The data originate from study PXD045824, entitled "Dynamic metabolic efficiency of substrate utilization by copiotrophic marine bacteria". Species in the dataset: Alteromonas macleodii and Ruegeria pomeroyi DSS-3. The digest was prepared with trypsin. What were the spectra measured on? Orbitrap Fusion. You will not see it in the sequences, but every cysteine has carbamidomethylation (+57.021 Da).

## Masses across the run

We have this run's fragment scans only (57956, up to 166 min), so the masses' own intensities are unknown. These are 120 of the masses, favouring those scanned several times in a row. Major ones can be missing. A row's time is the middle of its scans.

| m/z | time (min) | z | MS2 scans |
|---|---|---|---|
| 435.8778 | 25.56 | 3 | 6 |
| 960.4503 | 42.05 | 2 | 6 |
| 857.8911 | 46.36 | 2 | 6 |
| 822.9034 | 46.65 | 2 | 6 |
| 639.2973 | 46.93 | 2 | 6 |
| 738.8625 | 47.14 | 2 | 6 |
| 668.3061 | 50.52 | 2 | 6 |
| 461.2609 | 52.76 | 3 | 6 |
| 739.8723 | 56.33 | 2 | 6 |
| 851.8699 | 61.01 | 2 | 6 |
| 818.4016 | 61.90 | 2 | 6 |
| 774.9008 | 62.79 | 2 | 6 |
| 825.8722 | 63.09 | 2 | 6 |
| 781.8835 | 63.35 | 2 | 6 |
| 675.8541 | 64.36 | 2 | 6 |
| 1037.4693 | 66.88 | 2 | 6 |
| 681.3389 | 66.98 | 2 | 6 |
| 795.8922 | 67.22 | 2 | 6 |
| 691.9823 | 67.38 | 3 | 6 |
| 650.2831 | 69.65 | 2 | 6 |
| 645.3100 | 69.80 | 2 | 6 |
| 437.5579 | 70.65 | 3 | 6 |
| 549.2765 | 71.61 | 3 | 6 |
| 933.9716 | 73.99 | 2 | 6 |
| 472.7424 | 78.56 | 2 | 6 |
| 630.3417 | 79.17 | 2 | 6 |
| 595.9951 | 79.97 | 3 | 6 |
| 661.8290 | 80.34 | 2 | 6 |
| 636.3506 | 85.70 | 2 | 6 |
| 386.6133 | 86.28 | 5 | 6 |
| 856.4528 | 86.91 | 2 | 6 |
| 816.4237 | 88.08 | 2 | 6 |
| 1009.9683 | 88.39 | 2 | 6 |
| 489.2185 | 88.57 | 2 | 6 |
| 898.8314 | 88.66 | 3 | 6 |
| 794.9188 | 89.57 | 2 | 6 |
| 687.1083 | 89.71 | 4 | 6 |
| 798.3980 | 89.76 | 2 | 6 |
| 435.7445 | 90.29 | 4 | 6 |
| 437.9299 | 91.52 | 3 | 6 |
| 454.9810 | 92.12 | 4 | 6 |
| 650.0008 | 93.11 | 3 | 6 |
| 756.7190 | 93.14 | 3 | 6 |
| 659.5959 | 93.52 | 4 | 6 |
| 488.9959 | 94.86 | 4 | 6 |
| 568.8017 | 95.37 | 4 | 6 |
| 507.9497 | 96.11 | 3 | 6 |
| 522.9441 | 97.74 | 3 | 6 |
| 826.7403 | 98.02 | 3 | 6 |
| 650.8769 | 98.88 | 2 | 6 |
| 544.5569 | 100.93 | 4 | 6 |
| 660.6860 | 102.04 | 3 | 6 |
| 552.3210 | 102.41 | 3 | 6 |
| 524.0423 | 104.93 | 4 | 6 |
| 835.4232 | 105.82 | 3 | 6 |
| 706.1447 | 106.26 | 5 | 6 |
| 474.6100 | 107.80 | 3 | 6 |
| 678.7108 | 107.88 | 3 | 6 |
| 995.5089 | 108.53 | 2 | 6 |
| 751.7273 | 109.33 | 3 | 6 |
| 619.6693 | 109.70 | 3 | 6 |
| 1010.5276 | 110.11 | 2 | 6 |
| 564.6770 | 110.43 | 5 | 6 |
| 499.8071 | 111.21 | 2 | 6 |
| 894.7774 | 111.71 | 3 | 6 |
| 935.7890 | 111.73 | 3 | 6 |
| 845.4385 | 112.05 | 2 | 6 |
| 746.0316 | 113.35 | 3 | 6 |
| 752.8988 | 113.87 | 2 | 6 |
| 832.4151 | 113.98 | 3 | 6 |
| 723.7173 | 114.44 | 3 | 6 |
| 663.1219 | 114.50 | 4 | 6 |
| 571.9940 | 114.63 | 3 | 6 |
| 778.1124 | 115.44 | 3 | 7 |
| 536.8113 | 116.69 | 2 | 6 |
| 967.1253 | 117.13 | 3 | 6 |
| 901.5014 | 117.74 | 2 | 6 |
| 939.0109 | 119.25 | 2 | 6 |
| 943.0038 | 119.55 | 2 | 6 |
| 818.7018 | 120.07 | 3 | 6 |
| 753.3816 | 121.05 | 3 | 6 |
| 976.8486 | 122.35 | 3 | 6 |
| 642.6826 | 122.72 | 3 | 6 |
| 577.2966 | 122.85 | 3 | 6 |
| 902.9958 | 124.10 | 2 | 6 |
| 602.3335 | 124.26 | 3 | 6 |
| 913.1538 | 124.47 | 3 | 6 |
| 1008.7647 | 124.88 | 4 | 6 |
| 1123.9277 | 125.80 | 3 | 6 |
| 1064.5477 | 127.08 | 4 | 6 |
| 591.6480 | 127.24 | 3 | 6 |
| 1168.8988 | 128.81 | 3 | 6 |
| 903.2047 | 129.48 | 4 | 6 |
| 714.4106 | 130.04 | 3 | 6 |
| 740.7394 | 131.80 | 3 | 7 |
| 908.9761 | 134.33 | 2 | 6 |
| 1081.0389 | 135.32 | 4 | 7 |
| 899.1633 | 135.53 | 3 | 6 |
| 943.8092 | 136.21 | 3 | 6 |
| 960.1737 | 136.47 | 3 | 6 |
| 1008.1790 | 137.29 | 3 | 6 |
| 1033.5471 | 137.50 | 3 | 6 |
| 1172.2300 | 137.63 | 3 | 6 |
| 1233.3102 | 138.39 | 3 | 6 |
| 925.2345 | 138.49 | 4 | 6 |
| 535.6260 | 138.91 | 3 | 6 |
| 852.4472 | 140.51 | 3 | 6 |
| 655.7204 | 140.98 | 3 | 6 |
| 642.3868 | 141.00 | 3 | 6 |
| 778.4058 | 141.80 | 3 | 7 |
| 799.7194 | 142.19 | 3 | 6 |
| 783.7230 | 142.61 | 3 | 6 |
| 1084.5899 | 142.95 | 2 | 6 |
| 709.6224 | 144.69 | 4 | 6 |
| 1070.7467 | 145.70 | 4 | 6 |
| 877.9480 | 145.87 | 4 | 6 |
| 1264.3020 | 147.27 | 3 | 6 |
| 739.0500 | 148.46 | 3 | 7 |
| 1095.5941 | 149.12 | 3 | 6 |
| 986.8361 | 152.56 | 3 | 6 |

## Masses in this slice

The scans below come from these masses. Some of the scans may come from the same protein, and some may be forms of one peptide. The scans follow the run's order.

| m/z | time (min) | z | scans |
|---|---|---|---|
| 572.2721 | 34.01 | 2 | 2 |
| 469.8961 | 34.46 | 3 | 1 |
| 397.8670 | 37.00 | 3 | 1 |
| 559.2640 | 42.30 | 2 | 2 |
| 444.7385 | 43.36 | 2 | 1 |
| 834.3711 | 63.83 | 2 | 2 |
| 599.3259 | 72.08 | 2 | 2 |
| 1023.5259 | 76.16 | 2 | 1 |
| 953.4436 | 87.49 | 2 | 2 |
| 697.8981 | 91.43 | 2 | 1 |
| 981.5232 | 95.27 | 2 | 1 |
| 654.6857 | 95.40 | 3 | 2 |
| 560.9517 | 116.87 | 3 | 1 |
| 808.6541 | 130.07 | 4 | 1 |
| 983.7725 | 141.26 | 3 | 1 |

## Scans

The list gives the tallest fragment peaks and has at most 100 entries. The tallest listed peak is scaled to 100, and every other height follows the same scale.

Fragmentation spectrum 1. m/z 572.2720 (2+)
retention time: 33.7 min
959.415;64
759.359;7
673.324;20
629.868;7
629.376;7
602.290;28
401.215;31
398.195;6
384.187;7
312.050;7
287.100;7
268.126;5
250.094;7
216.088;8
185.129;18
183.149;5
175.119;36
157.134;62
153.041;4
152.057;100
Interpretation: ALDGNASNPER
Probability: 99%
Other possibilities: none found
Source protein: Phosphotransferase family protein (SPO1962, Q5LS08)
Peak labels: 157.13 is a2, 175.12 is y1, 185.13 is b2, 287.10 is int. DGN, 384.19 is y3-NH3, 401.22 is y3, 602.29 is y5, 673.32 is y6, 959.42 is y9

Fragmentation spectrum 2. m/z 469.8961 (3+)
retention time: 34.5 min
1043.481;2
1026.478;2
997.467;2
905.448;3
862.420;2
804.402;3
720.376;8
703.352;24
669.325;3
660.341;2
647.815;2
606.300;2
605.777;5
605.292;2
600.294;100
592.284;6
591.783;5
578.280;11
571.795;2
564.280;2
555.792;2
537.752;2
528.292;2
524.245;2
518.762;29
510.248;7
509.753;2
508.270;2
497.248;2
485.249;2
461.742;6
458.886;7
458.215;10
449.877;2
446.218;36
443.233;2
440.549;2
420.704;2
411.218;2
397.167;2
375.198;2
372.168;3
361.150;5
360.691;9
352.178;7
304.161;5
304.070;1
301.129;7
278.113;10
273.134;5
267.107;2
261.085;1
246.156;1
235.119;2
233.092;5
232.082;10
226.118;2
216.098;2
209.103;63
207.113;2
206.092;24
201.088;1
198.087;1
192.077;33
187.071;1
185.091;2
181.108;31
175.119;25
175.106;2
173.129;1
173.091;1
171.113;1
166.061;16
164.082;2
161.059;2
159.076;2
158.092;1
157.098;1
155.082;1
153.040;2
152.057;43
Interpretation: AHYNTTPYRER
Probability: 99%
Other possibilities: none found
Source protein: Transcriptional regulator, AraC family (SPO1941, Q5LS29)
Peak labels: 158.09 is y1-NH3, 175.12 is y1, 181.11 is a2, 198.09 is int. NT-H2O, 209.10 is b2, 216.10 is int. NT, 273.13 is int. HY-CO, 278.11 is int. YN, 301.13 is int. HY, 304.16 is y2, 352.18 is y5-NH3²⁺, 360.69 is y5²⁺, 372.17 is b3, 411.22 is y6²⁺, 443.23 is y3-NH3, 446.22 is y10³⁺, 461.74 is y7²⁺, 509.75 is y8-H2O²⁺, 510.25 is y8-NH3²⁺, 518.76 is y8²⁺, 591.78 is y9-NH3²⁺, 592.28 is y9-NH3²⁺ 13C, 600.29 is y9²⁺, 606.30 is y4-NH3, 703.35 is y5-NH3, 720.38 is y5, 804.40 is y6-NH3, 905.45 is y7-NH3

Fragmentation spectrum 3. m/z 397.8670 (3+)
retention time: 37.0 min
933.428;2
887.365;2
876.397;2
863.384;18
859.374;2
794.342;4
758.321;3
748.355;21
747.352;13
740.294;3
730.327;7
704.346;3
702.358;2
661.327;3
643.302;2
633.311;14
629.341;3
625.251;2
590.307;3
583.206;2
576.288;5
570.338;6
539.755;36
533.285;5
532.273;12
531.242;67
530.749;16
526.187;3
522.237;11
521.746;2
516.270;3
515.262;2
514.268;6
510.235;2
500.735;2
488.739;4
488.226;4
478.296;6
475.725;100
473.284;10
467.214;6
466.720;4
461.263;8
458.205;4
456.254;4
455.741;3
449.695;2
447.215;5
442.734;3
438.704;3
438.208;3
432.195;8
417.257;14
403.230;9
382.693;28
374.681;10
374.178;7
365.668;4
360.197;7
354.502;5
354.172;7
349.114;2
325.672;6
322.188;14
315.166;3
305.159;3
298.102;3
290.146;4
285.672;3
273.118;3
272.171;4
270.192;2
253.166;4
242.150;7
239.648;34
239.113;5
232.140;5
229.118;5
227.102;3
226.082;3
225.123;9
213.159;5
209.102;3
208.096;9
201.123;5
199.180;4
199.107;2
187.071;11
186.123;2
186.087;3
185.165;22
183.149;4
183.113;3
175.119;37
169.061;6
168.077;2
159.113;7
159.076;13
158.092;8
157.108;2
Interpretation: LQGENGDRFR
Probability: 99%
Other possibilities: none found
Source protein: Methyltransferase-like protein (SPO3260, Q5LNE5)
Peak labels: 157.11 is y1-H2O, 158.09 is y1-NH3, 159.08 is int. GE-CO, 169.06 is int. GE-H2O, 175.12 is y1, 186.09 is int. QG, 187.07 is int. GE, 225.12 is b2-NH3, 239.65 is y3²⁺, 242.15 is b2, 305.16 is y2-NH3, 322.19 is y2, 325.67 is y5²⁺, 374.18 is y6-NH3²⁺, 382.69 is y6²⁺, 438.21 is y7-H2O²⁺, 438.70 is y7-NH3²⁺, 447.22 is y7²⁺, 461.26 is y3-NH3, 466.72 is y8-H2O²⁺, 467.21 is y8-NH3²⁺, 475.73 is y8²⁺, 530.75 is y9-H2O²⁺, 531.24 is y9-NH3²⁺, 539.76 is y9²⁺, 576.29 is y4-NH3, 633.31 is y5-NH3, 747.35 is y6-NH3, 876.40 is y7-NH3

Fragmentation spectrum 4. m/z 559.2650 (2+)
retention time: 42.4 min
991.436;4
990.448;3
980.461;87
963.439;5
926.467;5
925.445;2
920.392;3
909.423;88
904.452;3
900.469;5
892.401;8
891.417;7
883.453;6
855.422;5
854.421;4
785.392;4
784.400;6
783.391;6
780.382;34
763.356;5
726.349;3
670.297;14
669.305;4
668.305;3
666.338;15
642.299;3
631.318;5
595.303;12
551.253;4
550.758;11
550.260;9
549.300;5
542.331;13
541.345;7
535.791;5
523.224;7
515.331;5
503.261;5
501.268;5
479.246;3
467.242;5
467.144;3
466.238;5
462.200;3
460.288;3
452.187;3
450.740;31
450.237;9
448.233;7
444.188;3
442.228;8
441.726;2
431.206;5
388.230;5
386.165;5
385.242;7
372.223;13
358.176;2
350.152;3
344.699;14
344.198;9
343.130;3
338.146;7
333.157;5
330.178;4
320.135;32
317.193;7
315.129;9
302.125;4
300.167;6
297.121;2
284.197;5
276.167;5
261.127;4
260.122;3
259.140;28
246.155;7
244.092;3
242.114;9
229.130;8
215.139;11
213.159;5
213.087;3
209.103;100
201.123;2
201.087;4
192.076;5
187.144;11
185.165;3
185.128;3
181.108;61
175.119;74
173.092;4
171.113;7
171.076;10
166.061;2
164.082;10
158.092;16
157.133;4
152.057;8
Interpretation: HAENAFMAAR
Probability: 99%
Other possibilities: none found
Source protein: Methyltransferase-like protein (SPO3260, Q5LNE5)
Peak labels: 158.09 is y1-NH3, 173.09 is int. AE-CO, 175.12 is y1, 181.11 is a2, 201.09 is int. AE, 209.10 is b2, 229.13 is y2-NH3, 244.09 is int. EN, 246.16 is y2, 297.12 is int. AEN-H2O, 300.17 is y3-NH3, 315.13 is int. AEN, 317.19 is y3, 320.14 is b3-H2O, 333.16 is int. NAF, 338.15 is b3, 350.15 is int. AFM, 386.17 is int. AENA, 431.21 is y4-NH3, 448.23 is y4, 452.19 is b4, 462.20 is int. ENAF, 523.22 is b5, 550.26 is parent-H2O²⁺, 550.76 is parent-H2O²⁺ 13C, 595.30 is y5, 642.30 is a6, 666.34 is y6, 670.30 is b6, 763.36 is y7-NH3, 780.38 is y7, 891.42 is y8-H2O, 892.40 is y8-NH3, 909.42 is y8, 963.44 is y9-NH3, 980.46 is y9

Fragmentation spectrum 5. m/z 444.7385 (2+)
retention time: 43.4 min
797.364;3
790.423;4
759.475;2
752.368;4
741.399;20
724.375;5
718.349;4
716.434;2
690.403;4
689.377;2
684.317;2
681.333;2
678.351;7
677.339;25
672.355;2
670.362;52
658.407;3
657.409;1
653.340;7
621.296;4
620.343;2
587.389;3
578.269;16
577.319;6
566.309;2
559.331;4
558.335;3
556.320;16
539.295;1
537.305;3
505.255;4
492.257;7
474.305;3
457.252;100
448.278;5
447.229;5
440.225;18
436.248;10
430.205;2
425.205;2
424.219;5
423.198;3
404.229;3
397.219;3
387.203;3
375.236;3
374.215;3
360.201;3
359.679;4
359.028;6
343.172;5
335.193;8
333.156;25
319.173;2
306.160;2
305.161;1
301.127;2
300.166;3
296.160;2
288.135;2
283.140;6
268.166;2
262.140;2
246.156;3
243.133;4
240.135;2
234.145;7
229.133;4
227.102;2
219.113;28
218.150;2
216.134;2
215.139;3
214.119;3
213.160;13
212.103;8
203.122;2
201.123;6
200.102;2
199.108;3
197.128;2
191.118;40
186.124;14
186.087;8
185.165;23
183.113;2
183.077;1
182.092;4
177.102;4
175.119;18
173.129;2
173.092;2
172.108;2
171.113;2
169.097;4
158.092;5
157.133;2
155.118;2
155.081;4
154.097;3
Interpretation: FANVPNAR
Probability: 99%
Other possibilities: none found
Source protein: Methyltransferase-like protein (SPO3260, Q5LNE5)
Peak labels: 158.09 is y1-NH3, 175.12 is y1, 186.09 is int. AN, 186.12 is int. NV-CO, 191.12 is a2, 197.13 is int. VP, 212.10 is int. PN, 214.12 is int. NV, 219.11 is b2, 229.13 is y4²⁺, 246.16 is y2, 283.14 is int. PNA, 305.16 is a3, 333.16 is b3, 343.17 is y3-NH3, 360.20 is y3, 440.23 is y4-NH3, 457.25 is y4, 539.30 is y5-NH3, 556.32 is y5, 653.34 is y6-NH3, 670.36 is y6, 724.38 is y7-NH3, 741.40 is y7
Probably co-isolated: VLVMQSGR, charge 2, m/z 445.25; its peaks: 213.16 is b2, 319.17 is y3, 447.23 is y4, 578.27 is y5, 677.34 is y6, 790.42 is y7

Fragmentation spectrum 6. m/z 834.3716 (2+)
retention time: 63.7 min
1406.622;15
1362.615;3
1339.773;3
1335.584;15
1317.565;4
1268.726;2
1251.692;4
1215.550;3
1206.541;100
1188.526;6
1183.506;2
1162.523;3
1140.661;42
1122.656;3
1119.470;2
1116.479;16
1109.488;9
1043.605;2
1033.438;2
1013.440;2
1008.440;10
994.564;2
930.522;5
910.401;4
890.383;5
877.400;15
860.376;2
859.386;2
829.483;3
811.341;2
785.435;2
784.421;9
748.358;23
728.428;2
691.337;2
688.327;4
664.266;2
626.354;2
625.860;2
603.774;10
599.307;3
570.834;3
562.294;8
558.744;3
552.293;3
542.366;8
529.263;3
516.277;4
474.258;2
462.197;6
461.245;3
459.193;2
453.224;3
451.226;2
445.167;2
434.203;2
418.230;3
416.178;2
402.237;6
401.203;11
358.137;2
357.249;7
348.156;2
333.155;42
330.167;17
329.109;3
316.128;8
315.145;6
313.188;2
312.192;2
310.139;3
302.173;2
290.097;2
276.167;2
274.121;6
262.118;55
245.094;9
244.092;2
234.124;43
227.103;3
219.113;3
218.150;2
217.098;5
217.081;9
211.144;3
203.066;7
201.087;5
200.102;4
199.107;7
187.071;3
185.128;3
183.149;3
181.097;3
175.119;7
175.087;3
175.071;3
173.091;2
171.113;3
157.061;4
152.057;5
Interpretation: NFAEPTMEGETNATR
Probability: 99%
Other possibilities: none found
Source protein: Phosphotransferase family protein (SPO1962, Q5LS08)
Peak labels: 171.11 is int. PT-CO, 173.09 is int. AT, 175.12 is y1, 181.10 is int. PT-H2O, 187.07 is int. EG, 199.11 is int. PT, 201.09 is int. AE, 219.11 is int. FA, 227.10 is int. EP, 234.12 is a2, 245.09 is b2-NH3, 262.12 is b2, 276.17 is y2, 315.15 is b3-H2O, 316.13 is b3-NH3, 333.16 is b3, 348.16 is int. FAE, 416.18 is int. ETNA, 434.20 is a4, 445.17 is b4-NH3, 459.19 is int. EPTM, 461.25 is y4, 462.20 is b4, 562.29 is y5, 603.77 is y11²⁺, 691.34 is y6, 748.36 is y7, 859.39 is y8-H2O, 860.38 is y8-NH3, 877.40 is y8, 1008.44 is y9, 1109.49 is y10, 1188.53 is y11-H2O, 1206.54 is y11, 1317.57 is y12-H2O, 1335.58 is y12, 1406.62 is y13
Probably co-isolated: TDIAQPLTTADGKPLK, charge 2, m/z 834.96; its peaks: 217.08 is b2, 330.17 is b3, 357.25 is y3, 401.20 is b4, 529.26 is b5, 542.37 is y5, 728.43 is y7, 930.52 is y9, 1043.61 is y10, 1140.66 is y11, 1268.73 is y12

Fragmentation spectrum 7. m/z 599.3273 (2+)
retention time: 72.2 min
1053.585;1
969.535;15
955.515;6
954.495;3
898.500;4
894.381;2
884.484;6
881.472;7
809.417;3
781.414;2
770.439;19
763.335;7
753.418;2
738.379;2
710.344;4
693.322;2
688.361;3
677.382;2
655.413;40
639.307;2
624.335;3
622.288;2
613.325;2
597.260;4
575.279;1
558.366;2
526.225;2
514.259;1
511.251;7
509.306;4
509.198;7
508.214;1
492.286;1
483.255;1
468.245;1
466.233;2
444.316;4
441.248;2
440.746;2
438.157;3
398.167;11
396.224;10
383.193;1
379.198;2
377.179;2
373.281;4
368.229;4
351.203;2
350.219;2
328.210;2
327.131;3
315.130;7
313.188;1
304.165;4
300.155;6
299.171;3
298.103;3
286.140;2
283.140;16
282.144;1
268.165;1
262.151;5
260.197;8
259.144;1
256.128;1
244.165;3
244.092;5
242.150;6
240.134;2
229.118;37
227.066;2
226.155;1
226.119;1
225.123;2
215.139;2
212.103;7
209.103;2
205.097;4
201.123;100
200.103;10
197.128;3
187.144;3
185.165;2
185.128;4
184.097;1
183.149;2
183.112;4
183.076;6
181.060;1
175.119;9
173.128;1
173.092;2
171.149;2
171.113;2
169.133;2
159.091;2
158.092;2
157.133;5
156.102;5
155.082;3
Interpretation: DIAQDPNAILK
Probability: 99%
Other possibilities: none found
Source protein: Methyltransferase-like protein (SPO3260, Q5LNE5)
Peak labels: 157.13 is int. IA-CO, 185.13 is int. IA, 200.10 is int. AQ, 201.12 is a2, 212.10 is int. PN, 229.12 is b2, 244.09 is int. QD, 260.20 is y2, 282.14 is b3-H2O, 283.14 is int. PNA, 299.17 is int. NAI, 300.16 is b3, 315.13 is int. AQD, 327.13 is int. DPN, 328.21 is y6²⁺, 373.28 is y3, 396.22 is int. PNAI, 398.17 is int. DPNA, 440.75 is y8-H2O²⁺, 441.25 is y8-H2O²⁺ 13C, 444.32 is y4, 558.37 is y5, 622.29 is b6-H2O, 655.41 is y6, 753.42 is y7-NH3, 770.44 is y7, 881.47 is y8-NH3, 898.50 is y8, 969.54 is y9
Probably co-isolated: LQAPVLVEGDR, charge 2, m/z 598.84; its peaks: 175.12 is y1, 242.15 is b2, 313.19 is b3, 509.31 is b5, 575.28 is y5, 688.36 is y6, 884.48 is y8, 955.52 is y9

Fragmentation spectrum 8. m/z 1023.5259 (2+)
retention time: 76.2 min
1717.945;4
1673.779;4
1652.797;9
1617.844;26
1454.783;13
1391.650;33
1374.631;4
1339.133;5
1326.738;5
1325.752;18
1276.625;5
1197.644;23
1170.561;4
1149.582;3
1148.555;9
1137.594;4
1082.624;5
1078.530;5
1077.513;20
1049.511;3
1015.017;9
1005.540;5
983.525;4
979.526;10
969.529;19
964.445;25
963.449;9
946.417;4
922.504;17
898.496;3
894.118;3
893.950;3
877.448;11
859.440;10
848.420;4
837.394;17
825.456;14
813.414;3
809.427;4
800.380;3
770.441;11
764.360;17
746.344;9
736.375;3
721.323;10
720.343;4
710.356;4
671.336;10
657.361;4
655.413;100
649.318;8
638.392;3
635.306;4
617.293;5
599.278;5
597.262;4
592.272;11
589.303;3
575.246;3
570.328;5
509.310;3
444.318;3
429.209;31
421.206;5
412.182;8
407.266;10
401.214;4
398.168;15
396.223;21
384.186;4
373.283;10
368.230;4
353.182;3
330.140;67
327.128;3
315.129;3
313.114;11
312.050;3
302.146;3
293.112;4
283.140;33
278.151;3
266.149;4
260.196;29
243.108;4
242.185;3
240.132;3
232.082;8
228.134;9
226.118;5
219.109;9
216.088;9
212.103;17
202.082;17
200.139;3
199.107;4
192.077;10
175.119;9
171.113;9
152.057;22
Relative to scan 7, the neutral mass is about 848.40 Da heavier. Recurring here: scan 7's y2, y3, y4, y6, y7, y8 and y9. Moved by the same mass: scan 7's b2 to 1077.51 (b9 here), b3 to 1148.56 (b10 here).
Interpretation: SNQVYEKDIAQDPNAILK
Probability: 99%
Other possibilities: none found
Source protein: Methyltransferase-like protein (SPO3260, Q5LNE5)
Peak labels: 200.14 is int. QV-CO, 202.08 is b2, 212.10 is int. PN, 228.13 is int. QV, 242.19 is y2-H2O, 243.11 is int. NQ, 260.20 is y2, 283.14 is int. PNA, 293.11 is int. YE, 302.15 is a3, 313.11 is b3-NH3, 315.13 is int. AQD, 327.13 is int. DPN, 330.14 is b3, 373.28 is y3, 396.22 is int. PNAI, 398.17 is int. DPNA, 401.21 is a4, 412.18 is b4-NH3, 421.21 is int. YEK, 429.21 is b4, 444.32 is y4, 509.31 is int. PNAIL, 575.25 is b5-NH3, 592.27 is b5, 638.39 is y6-NH3, 655.41 is y6, 721.32 is b6, 770.44 is y7, 809.43 is y14²⁺, 837.39 is b15²⁺, 898.50 is y8, 946.42 is b8-H2O, 964.45 is b8, 969.53 is y9, 1015.02 is parent-NH3²⁺, 1077.51 is b9, 1082.62 is y10, 1148.56 is b10, 1197.64 is y11, 1276.63 is b11, 1325.75 is y12, 1374.63 is b12-NH3, 1391.65 is b12, 1454.78 is y13, 1617.84 is y14, 1673.78 is b15

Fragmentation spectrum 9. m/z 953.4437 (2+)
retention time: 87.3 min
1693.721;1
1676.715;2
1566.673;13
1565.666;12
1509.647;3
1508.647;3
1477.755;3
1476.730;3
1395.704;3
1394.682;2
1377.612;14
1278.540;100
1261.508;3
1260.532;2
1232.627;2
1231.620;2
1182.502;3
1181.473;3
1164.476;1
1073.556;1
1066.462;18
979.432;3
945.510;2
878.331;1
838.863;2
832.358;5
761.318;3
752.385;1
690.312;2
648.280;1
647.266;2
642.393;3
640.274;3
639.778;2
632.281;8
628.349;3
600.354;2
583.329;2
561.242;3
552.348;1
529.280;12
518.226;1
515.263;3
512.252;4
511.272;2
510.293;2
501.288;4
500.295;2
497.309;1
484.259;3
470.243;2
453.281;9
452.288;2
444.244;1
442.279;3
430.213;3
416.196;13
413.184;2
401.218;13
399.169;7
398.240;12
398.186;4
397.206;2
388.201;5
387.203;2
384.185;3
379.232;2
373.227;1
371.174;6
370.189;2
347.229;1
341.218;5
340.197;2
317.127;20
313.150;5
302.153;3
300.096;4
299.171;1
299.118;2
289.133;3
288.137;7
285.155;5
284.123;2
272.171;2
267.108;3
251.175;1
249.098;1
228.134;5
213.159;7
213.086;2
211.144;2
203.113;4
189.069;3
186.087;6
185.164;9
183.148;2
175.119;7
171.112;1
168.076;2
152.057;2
Interpretation: IVQGMVPDSFAEACPER
Probability: 99%
Other possibilities: none found
Source protein: Methyltransferase-like protein (SPO3260, Q5LNE5)
Peak labels: 175.12 is y1, 185.16 is a2, 186.09 is int. QG, 189.07 is int. GM, 213.09 is int. PD, 213.16 is b2, 228.13 is int. VQ, 285.16 is int. VQG, 288.14 is int. GMV, 317.13 is int. QGM, 341.22 is b3, 384.19 is y3-NH3, 398.24 is b4, 401.22 is y3, 416.20 is int. VQGM, 501.29 is a5, 511.27 is b5-H2O, 512.25 is b5-NH3, 518.23 is int. PDSFA, 529.28 is b5, 561.24 is y4, 600.35 is a6, 628.35 is b6, 632.28 is y5, 639.78 is y11²⁺, 640.27 is y11²⁺ 13C, 647.27 is int. PDSFAE, 761.32 is y6, 832.36 is y7, 838.86 is y15-NH3²⁺, 979.43 is y8, 1066.46 is y9, 1164.48 is y10-NH3, 1181.47 is y10, 1260.53 is y11-H2O, 1261.51 is y11-NH3, 1278.54 is y11, 1377.61 is y12, 1508.65 is y13, 1509.65 is y13 13C, 1565.67 is y14, 1566.67 is y14 13C, 1676.72 is y15-NH3, 1693.72 is y15
Probably co-isolated: ADPLIYGTGTASDPVTAVR, charge 2, m/z 952.49; its peaks: 284.12 is b3, 397.21 is b4, 510.29 is b5, 642.39 is y6, 1073.56 is y11, 1231.62 is y13, 1394.68 is y14

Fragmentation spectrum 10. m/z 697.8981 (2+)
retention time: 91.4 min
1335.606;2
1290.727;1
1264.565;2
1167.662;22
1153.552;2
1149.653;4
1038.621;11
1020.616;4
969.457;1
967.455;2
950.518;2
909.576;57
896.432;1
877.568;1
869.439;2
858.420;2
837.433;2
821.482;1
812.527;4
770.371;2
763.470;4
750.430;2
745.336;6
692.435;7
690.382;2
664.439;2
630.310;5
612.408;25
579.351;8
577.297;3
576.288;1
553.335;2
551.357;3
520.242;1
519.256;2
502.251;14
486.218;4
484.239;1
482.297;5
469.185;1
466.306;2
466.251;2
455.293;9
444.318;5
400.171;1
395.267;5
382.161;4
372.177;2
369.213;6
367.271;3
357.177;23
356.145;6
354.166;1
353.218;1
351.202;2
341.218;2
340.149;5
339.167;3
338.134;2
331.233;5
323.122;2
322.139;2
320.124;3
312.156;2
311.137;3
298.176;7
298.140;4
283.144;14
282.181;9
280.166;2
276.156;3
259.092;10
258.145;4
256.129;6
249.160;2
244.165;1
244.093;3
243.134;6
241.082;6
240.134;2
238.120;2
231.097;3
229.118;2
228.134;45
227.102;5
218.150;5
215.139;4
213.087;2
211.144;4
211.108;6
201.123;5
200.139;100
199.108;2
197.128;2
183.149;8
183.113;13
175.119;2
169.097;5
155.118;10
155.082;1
Interpretation: NIEEPISPALLAK
Probability: 99%
Other possibilities: none found
Source protein: Transcriptional regulator, AraC family (SPO1941, Q5LS29)
Peak labels: 169.10 is int. PA, 183.15 is int. PI-CO, 199.11 is int. EP-CO, 200.14 is a2, 201.12 is y2-NH3, 211.11 is b2-NH3, 211.14 is int. PI, 215.14 is int. IE-CO, 218.15 is y2, 227.10 is int. EP, 228.13 is b2, 231.10 is int. EE-CO, 238.12 is int. SPA-H2O, 241.08 is int. EE-H2O, 243.13 is int. IE, 256.13 is int. SPA, 259.09 is int. EE, 280.17 is int. PIS-H2O, 282.18 is int. PAL, 298.18 is int. PIS, 331.23 is y3, 338.13 is int. EEP-H2O, 339.17 is b3-H2O, 340.15 is b3-NH3, 341.22 is y7-H2O²⁺, 354.17 is int. IEE-H2O, 356.15 is int. EEP, 357.18 is b3, 369.21 is int. ISPA, 372.18 is int. IEE, 395.27 is int. PALL, 444.32 is y4, 455.29 is y9²⁺, 466.31 is int. PALLA, 486.22 is b4, 579.35 is int. PISPAL, 612.41 is y6, 812.53 is y8, 909.58 is y9, 1020.62 is y10-H2O, 1038.62 is y10, 1149.65 is y11-H2O, 1167.66 is y11

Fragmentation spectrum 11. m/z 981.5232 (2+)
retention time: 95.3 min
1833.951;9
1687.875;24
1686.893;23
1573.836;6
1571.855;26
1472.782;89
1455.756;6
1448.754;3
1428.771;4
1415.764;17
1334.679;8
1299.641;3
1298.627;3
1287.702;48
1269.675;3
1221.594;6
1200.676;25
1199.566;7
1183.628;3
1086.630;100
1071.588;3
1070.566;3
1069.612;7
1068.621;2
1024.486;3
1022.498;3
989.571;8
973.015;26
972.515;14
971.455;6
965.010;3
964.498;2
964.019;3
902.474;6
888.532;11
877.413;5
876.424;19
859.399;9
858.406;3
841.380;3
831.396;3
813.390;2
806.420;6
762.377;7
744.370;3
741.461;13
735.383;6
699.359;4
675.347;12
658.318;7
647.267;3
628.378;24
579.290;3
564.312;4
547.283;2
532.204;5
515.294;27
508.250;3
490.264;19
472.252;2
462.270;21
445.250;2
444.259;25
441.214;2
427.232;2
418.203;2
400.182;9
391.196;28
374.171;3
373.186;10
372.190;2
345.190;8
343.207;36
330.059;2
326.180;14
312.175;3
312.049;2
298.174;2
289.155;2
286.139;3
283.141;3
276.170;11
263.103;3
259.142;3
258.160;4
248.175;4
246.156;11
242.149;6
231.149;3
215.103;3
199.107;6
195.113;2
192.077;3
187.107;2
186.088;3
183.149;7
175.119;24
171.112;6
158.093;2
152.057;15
Interpretation: KFDVGQSNPTFLLATPAR
Probability: 99%
Other possibilities: none found
Source protein: Phosphotransferase family protein (SPO1962, Q5LS08)
Peak labels: 158.09 is y1-NH3, 171.11 is int. PT-CO, 175.12 is y1, 186.09 is int. GQ, 187.11 is int. DV-CO, 199.11 is int. PT, 215.10 is int. DV, 246.16 is y2, 248.18 is a2, 258.16 is b2-H2O, 259.14 is b2-NH3, 263.10 is int. FD, 276.17 is b2, 326.18 is y3-NH3, 343.21 is y3, 372.19 is int. VGQS, 373.19 is b3-H2O, 374.17 is b3-NH3, 391.20 is b3, 400.18 is int. DVGQ, 427.23 is y4-NH3, 444.26 is y4, 462.27 is a4, 472.25 is b4-H2O, 490.26 is b4, 515.29 is y5, 547.28 is b5, 628.38 is y6, 658.32 is b6-NH3, 675.35 is b6, 741.46 is y7, 744.37 is b7-H2O, 762.38 is b7, 858.41 is b8-H2O, 859.40 is b8-NH3, 876.42 is b8, 888.53 is y8, 972.52 is parent-H2O²⁺, 973.02 is parent-NH3²⁺, 989.57 is y9, 1068.62 is y10-H2O, 1069.61 is y10-NH3, 1086.63 is y10, 1200.68 is y11, 1221.59 is b11, 1287.70 is y12, 1334.68 is b12, 1415.76 is y13, 1455.76 is y14-NH3, 1472.78 is y14, 1571.86 is y15, 1686.89 is y16, 1833.95 is y17

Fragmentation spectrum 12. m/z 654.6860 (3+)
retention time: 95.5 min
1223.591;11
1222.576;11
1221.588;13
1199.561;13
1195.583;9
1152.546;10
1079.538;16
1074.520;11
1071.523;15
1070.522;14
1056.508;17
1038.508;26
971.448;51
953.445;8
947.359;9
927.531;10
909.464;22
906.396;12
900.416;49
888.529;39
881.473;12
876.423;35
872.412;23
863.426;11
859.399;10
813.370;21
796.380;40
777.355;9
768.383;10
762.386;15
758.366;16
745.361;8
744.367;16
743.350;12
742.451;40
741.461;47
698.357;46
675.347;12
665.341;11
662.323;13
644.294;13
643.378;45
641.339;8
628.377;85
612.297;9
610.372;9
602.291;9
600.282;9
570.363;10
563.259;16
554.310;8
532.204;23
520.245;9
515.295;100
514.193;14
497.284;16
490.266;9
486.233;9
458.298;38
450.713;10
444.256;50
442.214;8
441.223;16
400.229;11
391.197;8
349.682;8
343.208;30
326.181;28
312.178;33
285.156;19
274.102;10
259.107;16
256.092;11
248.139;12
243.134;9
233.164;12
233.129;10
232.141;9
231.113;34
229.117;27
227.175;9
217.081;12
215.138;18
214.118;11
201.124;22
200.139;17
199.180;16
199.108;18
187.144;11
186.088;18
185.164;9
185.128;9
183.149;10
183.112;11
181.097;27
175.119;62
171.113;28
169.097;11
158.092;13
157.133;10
The same neutral mass as scan 11, in a different charge state and at about the same time. Shared peaks include scan 11's b11, y1, y3, y4, y5, y6, y7 and y8.
Interpretation: KFDVGQSNPTFLLATPAR
Probability: 99%
Other possibilities: none found
Source protein: Phosphotransferase family protein (SPO1962, Q5LS08)
Peak labels: 158.09 is y1-NH3, 175.12 is y1, 214.12 is y4-NH3²⁺, 285.16 is int. VGQ, 326.18 is y3-NH3, 343.21 is y3, 391.20 is b3, 444.26 is y4, 490.27 is b4, 497.28 is y5-H2O, 515.30 is y5, 602.29 is b11-H2O²⁺, 610.37 is y6-H2O, 628.38 is y6, 675.35 is b6, 741.46 is y7, 744.37 is b7-H2O, 859.40 is b8-NH3, 876.42 is b8, 888.53 is y8, 1056.51 is b10-H2O, 1074.52 is b10, 1221.59 is b11
Probably co-isolated: FVRDFMLENAVGQPTIK, charge 3, m/z 655.68; its peaks: 458.30 is y4, 643.38 is y6, 665.34 is b5, 742.45 is y7, 796.38 is b6, 909.46 is b7, 927.53 is y9, 1038.51 is b8, 1152.55 is b9, 1223.59 is b10

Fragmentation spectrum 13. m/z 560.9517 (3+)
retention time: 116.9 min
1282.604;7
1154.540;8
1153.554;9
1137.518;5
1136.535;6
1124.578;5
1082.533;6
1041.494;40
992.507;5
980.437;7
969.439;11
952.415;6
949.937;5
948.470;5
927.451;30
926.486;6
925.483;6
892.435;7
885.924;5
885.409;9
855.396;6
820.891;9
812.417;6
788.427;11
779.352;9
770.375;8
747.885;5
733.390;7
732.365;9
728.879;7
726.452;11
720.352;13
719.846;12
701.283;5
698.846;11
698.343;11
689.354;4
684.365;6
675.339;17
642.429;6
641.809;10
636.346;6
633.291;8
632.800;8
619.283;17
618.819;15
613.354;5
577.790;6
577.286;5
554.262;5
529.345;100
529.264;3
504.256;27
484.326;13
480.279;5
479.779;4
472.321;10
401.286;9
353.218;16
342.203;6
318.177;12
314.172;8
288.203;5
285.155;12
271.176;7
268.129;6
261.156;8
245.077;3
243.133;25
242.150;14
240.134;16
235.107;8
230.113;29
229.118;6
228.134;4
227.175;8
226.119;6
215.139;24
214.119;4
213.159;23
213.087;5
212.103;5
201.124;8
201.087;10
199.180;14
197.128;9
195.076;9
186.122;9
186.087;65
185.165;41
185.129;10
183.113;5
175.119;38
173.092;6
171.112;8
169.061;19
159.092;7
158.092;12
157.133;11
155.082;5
Interpretation: unidentified

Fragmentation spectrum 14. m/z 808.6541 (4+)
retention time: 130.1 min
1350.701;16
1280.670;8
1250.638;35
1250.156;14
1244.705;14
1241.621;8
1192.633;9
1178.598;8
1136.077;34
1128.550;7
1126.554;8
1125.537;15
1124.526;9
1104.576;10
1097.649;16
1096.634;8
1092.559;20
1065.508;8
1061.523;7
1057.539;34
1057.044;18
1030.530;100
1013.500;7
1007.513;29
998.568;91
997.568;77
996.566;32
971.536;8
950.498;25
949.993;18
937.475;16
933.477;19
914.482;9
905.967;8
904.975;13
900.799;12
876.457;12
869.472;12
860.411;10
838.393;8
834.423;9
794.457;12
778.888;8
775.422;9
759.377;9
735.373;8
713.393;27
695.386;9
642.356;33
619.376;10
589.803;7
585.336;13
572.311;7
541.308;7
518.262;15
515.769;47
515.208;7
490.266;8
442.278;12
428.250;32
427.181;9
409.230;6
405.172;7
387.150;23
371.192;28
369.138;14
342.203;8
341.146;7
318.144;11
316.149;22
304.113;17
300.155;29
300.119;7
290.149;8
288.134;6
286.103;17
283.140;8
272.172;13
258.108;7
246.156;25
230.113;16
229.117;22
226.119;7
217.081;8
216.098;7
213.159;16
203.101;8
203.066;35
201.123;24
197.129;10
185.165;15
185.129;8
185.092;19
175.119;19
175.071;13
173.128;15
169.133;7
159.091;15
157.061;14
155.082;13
Interpretation: SDTTQSLDLSAVDAYLRDHLPGYAGPLEAR
Probability: 99%
Other possibilities: none found
Source protein: Phosphotransferase family protein (SPO1962, Q5LS08)
Peak labels: 175.07 is a2, 175.12 is y1, 203.07 is b2, 226.12 is int. AGP, 246.16 is y2, 286.10 is b3-H2O, 304.11 is b3, 316.15 is int. SLD, 318.14 is int. PGY, 342.20 is int. LDL, 387.15 is b4-H2O, 515.21 is b5-H2O, 515.77 is y10²⁺, 572.31 is y11²⁺, 585.34 is y5, 642.36 is y6, 695.39 is y7-H2O, 713.39 is y7, 876.46 is y8, 905.97 is y16-NH3²⁺, 914.48 is y16²⁺, 933.48 is y9, 949.99 is y17²⁺, 950.50 is y17²⁺ 13C, 1007.51 is y18²⁺, 1013.50 is y10-NH3, 1030.53 is y10, 1057.04 is y19²⁺, 1057.54 is y19²⁺ 13C, 1092.56 is y20²⁺, 1136.08 is y21²⁺, 1241.62 is y23-NH3²⁺, 1280.67 is y12

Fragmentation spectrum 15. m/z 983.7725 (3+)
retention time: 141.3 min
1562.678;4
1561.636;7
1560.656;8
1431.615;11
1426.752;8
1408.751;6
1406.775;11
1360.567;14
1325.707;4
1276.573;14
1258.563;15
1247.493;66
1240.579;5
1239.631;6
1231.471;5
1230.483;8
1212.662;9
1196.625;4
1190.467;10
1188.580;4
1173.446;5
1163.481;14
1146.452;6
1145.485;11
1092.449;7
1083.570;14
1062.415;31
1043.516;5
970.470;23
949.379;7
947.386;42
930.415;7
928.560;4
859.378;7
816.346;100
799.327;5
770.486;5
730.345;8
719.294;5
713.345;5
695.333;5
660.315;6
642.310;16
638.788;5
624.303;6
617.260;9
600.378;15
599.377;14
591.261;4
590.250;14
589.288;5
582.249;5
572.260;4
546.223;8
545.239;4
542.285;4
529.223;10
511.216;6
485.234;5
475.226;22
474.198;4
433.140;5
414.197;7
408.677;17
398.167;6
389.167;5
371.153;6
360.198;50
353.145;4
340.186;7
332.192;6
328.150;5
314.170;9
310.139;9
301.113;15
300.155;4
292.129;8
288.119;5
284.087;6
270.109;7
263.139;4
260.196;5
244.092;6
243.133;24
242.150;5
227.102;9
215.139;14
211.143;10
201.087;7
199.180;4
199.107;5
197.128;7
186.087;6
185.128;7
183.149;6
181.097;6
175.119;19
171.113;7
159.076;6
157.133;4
Interpretation: ASETGTIADMDALIEALGQDMPEDDGQR
Probability: 99%
Other possibilities: none found
Source protein: Phosphotransferase family protein (SPO1962, Q5LS08)
Peak labels: 157.13 is int. IA-CO, 159.08 is b2, 171.11 is int. LG, 175.12 is y1, 185.13 is int. IA, 186.09 is int. GQ, 197.13 is int. TI-H2O, 199.11 is int. PE-CO, 201.09 is int. EA, 215.14 is int. TI, 227.10 is int. PE, 242.15 is int. ALG, 244.09 is int. QD, 270.11 is b3-H2O, 288.12 is b3, 300.16 is int. IAD, 301.11 is int. GQD, 360.20 is y3, 371.15 is b4-H2O, 389.17 is b4, 408.68 is y7²⁺, 414.20 is int. LGQD, 433.14 is int. ADMD, 474.20 is y8²⁺, 475.23 is y4, 529.22 is b6-H2O, 590.25 is y5, 642.31 is b7-H2O, 660.32 is b7, 713.35 is b8-H2O, 719.29 is y6, 799.33 is y7-NH3, 816.35 is y7, 947.39 is y8, 1062.42 is y9, 1092.45 is b11, 1163.48 is b12, 1173.45 is y10-NH3, 1190.47 is y10, 1247.49 is y11, 1258.56 is b13-H2O, 1276.57 is b13, 1360.57 is y12, 1431.62 is y13, 1560.66 is y14
Probably co-isolated: EIATIRDQGVEITPETLMIAENTPLILPFHGELDR, charge 4, m/z 983.77; its peaks: 243.13 is b2, 314.17 is b3, 589.29 is y5, 970.47 is y8, 1083.57 is b10, 1325.71 is b12, 1406.78 is y12, 1426.75 is b13

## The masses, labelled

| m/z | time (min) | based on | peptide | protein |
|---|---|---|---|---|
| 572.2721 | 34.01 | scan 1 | ALDGNASNPER | Phosphotransferase family protein (Q5LS08) |
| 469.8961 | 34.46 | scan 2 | AHYNTTPYRER | Transcriptional regulator, AraC family (Q5LS29) |
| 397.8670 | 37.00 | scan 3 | LQGENGDRFR | Methyltransferase-like protein (Q5LNE5) |
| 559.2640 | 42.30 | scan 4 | HAENAFMAAR | Methyltransferase-like protein (Q5LNE5) |
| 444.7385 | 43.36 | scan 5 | FANVPNAR | Methyltransferase-like protein (Q5LNE5) |
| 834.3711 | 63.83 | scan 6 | NFAEPTMEGETNATR | Phosphotransferase family protein (Q5LS08) |
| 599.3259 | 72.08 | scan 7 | DIAQDPNAILK | Methyltransferase-like protein (Q5LNE5) |
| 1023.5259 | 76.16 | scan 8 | SNQVYEKDIAQDPNAILK | Methyltransferase-like protein (Q5LNE5) |
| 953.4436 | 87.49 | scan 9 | IVQGMVPDSFAEACPER | Methyltransferase-like protein (Q5LNE5) |
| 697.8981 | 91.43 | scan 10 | NIEEPISPALLAK | Transcriptional regulator, AraC family (Q5LS29) |
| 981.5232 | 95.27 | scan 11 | KFDVGQSNPTFLLATPAR | Phosphotransferase family protein (Q5LS08) |
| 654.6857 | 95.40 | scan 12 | KFDVGQSNPTFLLATPAR | Phosphotransferase family protein (Q5LS08) |
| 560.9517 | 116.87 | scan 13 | unassigned | - |
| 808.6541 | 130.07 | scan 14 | SDTTQSLDLSAVDAYLRDHLPGYAGPLEAR | Phosphotransferase family protein (Q5LS08) |
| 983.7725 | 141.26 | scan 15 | ASETGTIADMDALIEALGQDMPEDDGQR | Phosphotransferase family protein (Q5LS08) |

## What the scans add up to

- Scans 1, 6, 11, 12, 14 and 15: 5 peptides of Phosphotransferase family protein (SPO1962, Q5LS08). These scans cover residues 2-49, 112-126, 173-200 and 311-321 of its 342 residues.
- Scans 2 and 10: 2 peptides of Transcriptional regulator, AraC family (SPO1941, Q5LS29). These scans cover residues 229-241 and 306-316 of its 325 residues.
- Scans 3, 4, 5, 7, 8 and 9: 6 peptides of Methyltransferase-like protein (SPO3260, Q5LNE5). These scans cover residues 15-24, 141-158, 164-188 and 234-243 of its 260 residues.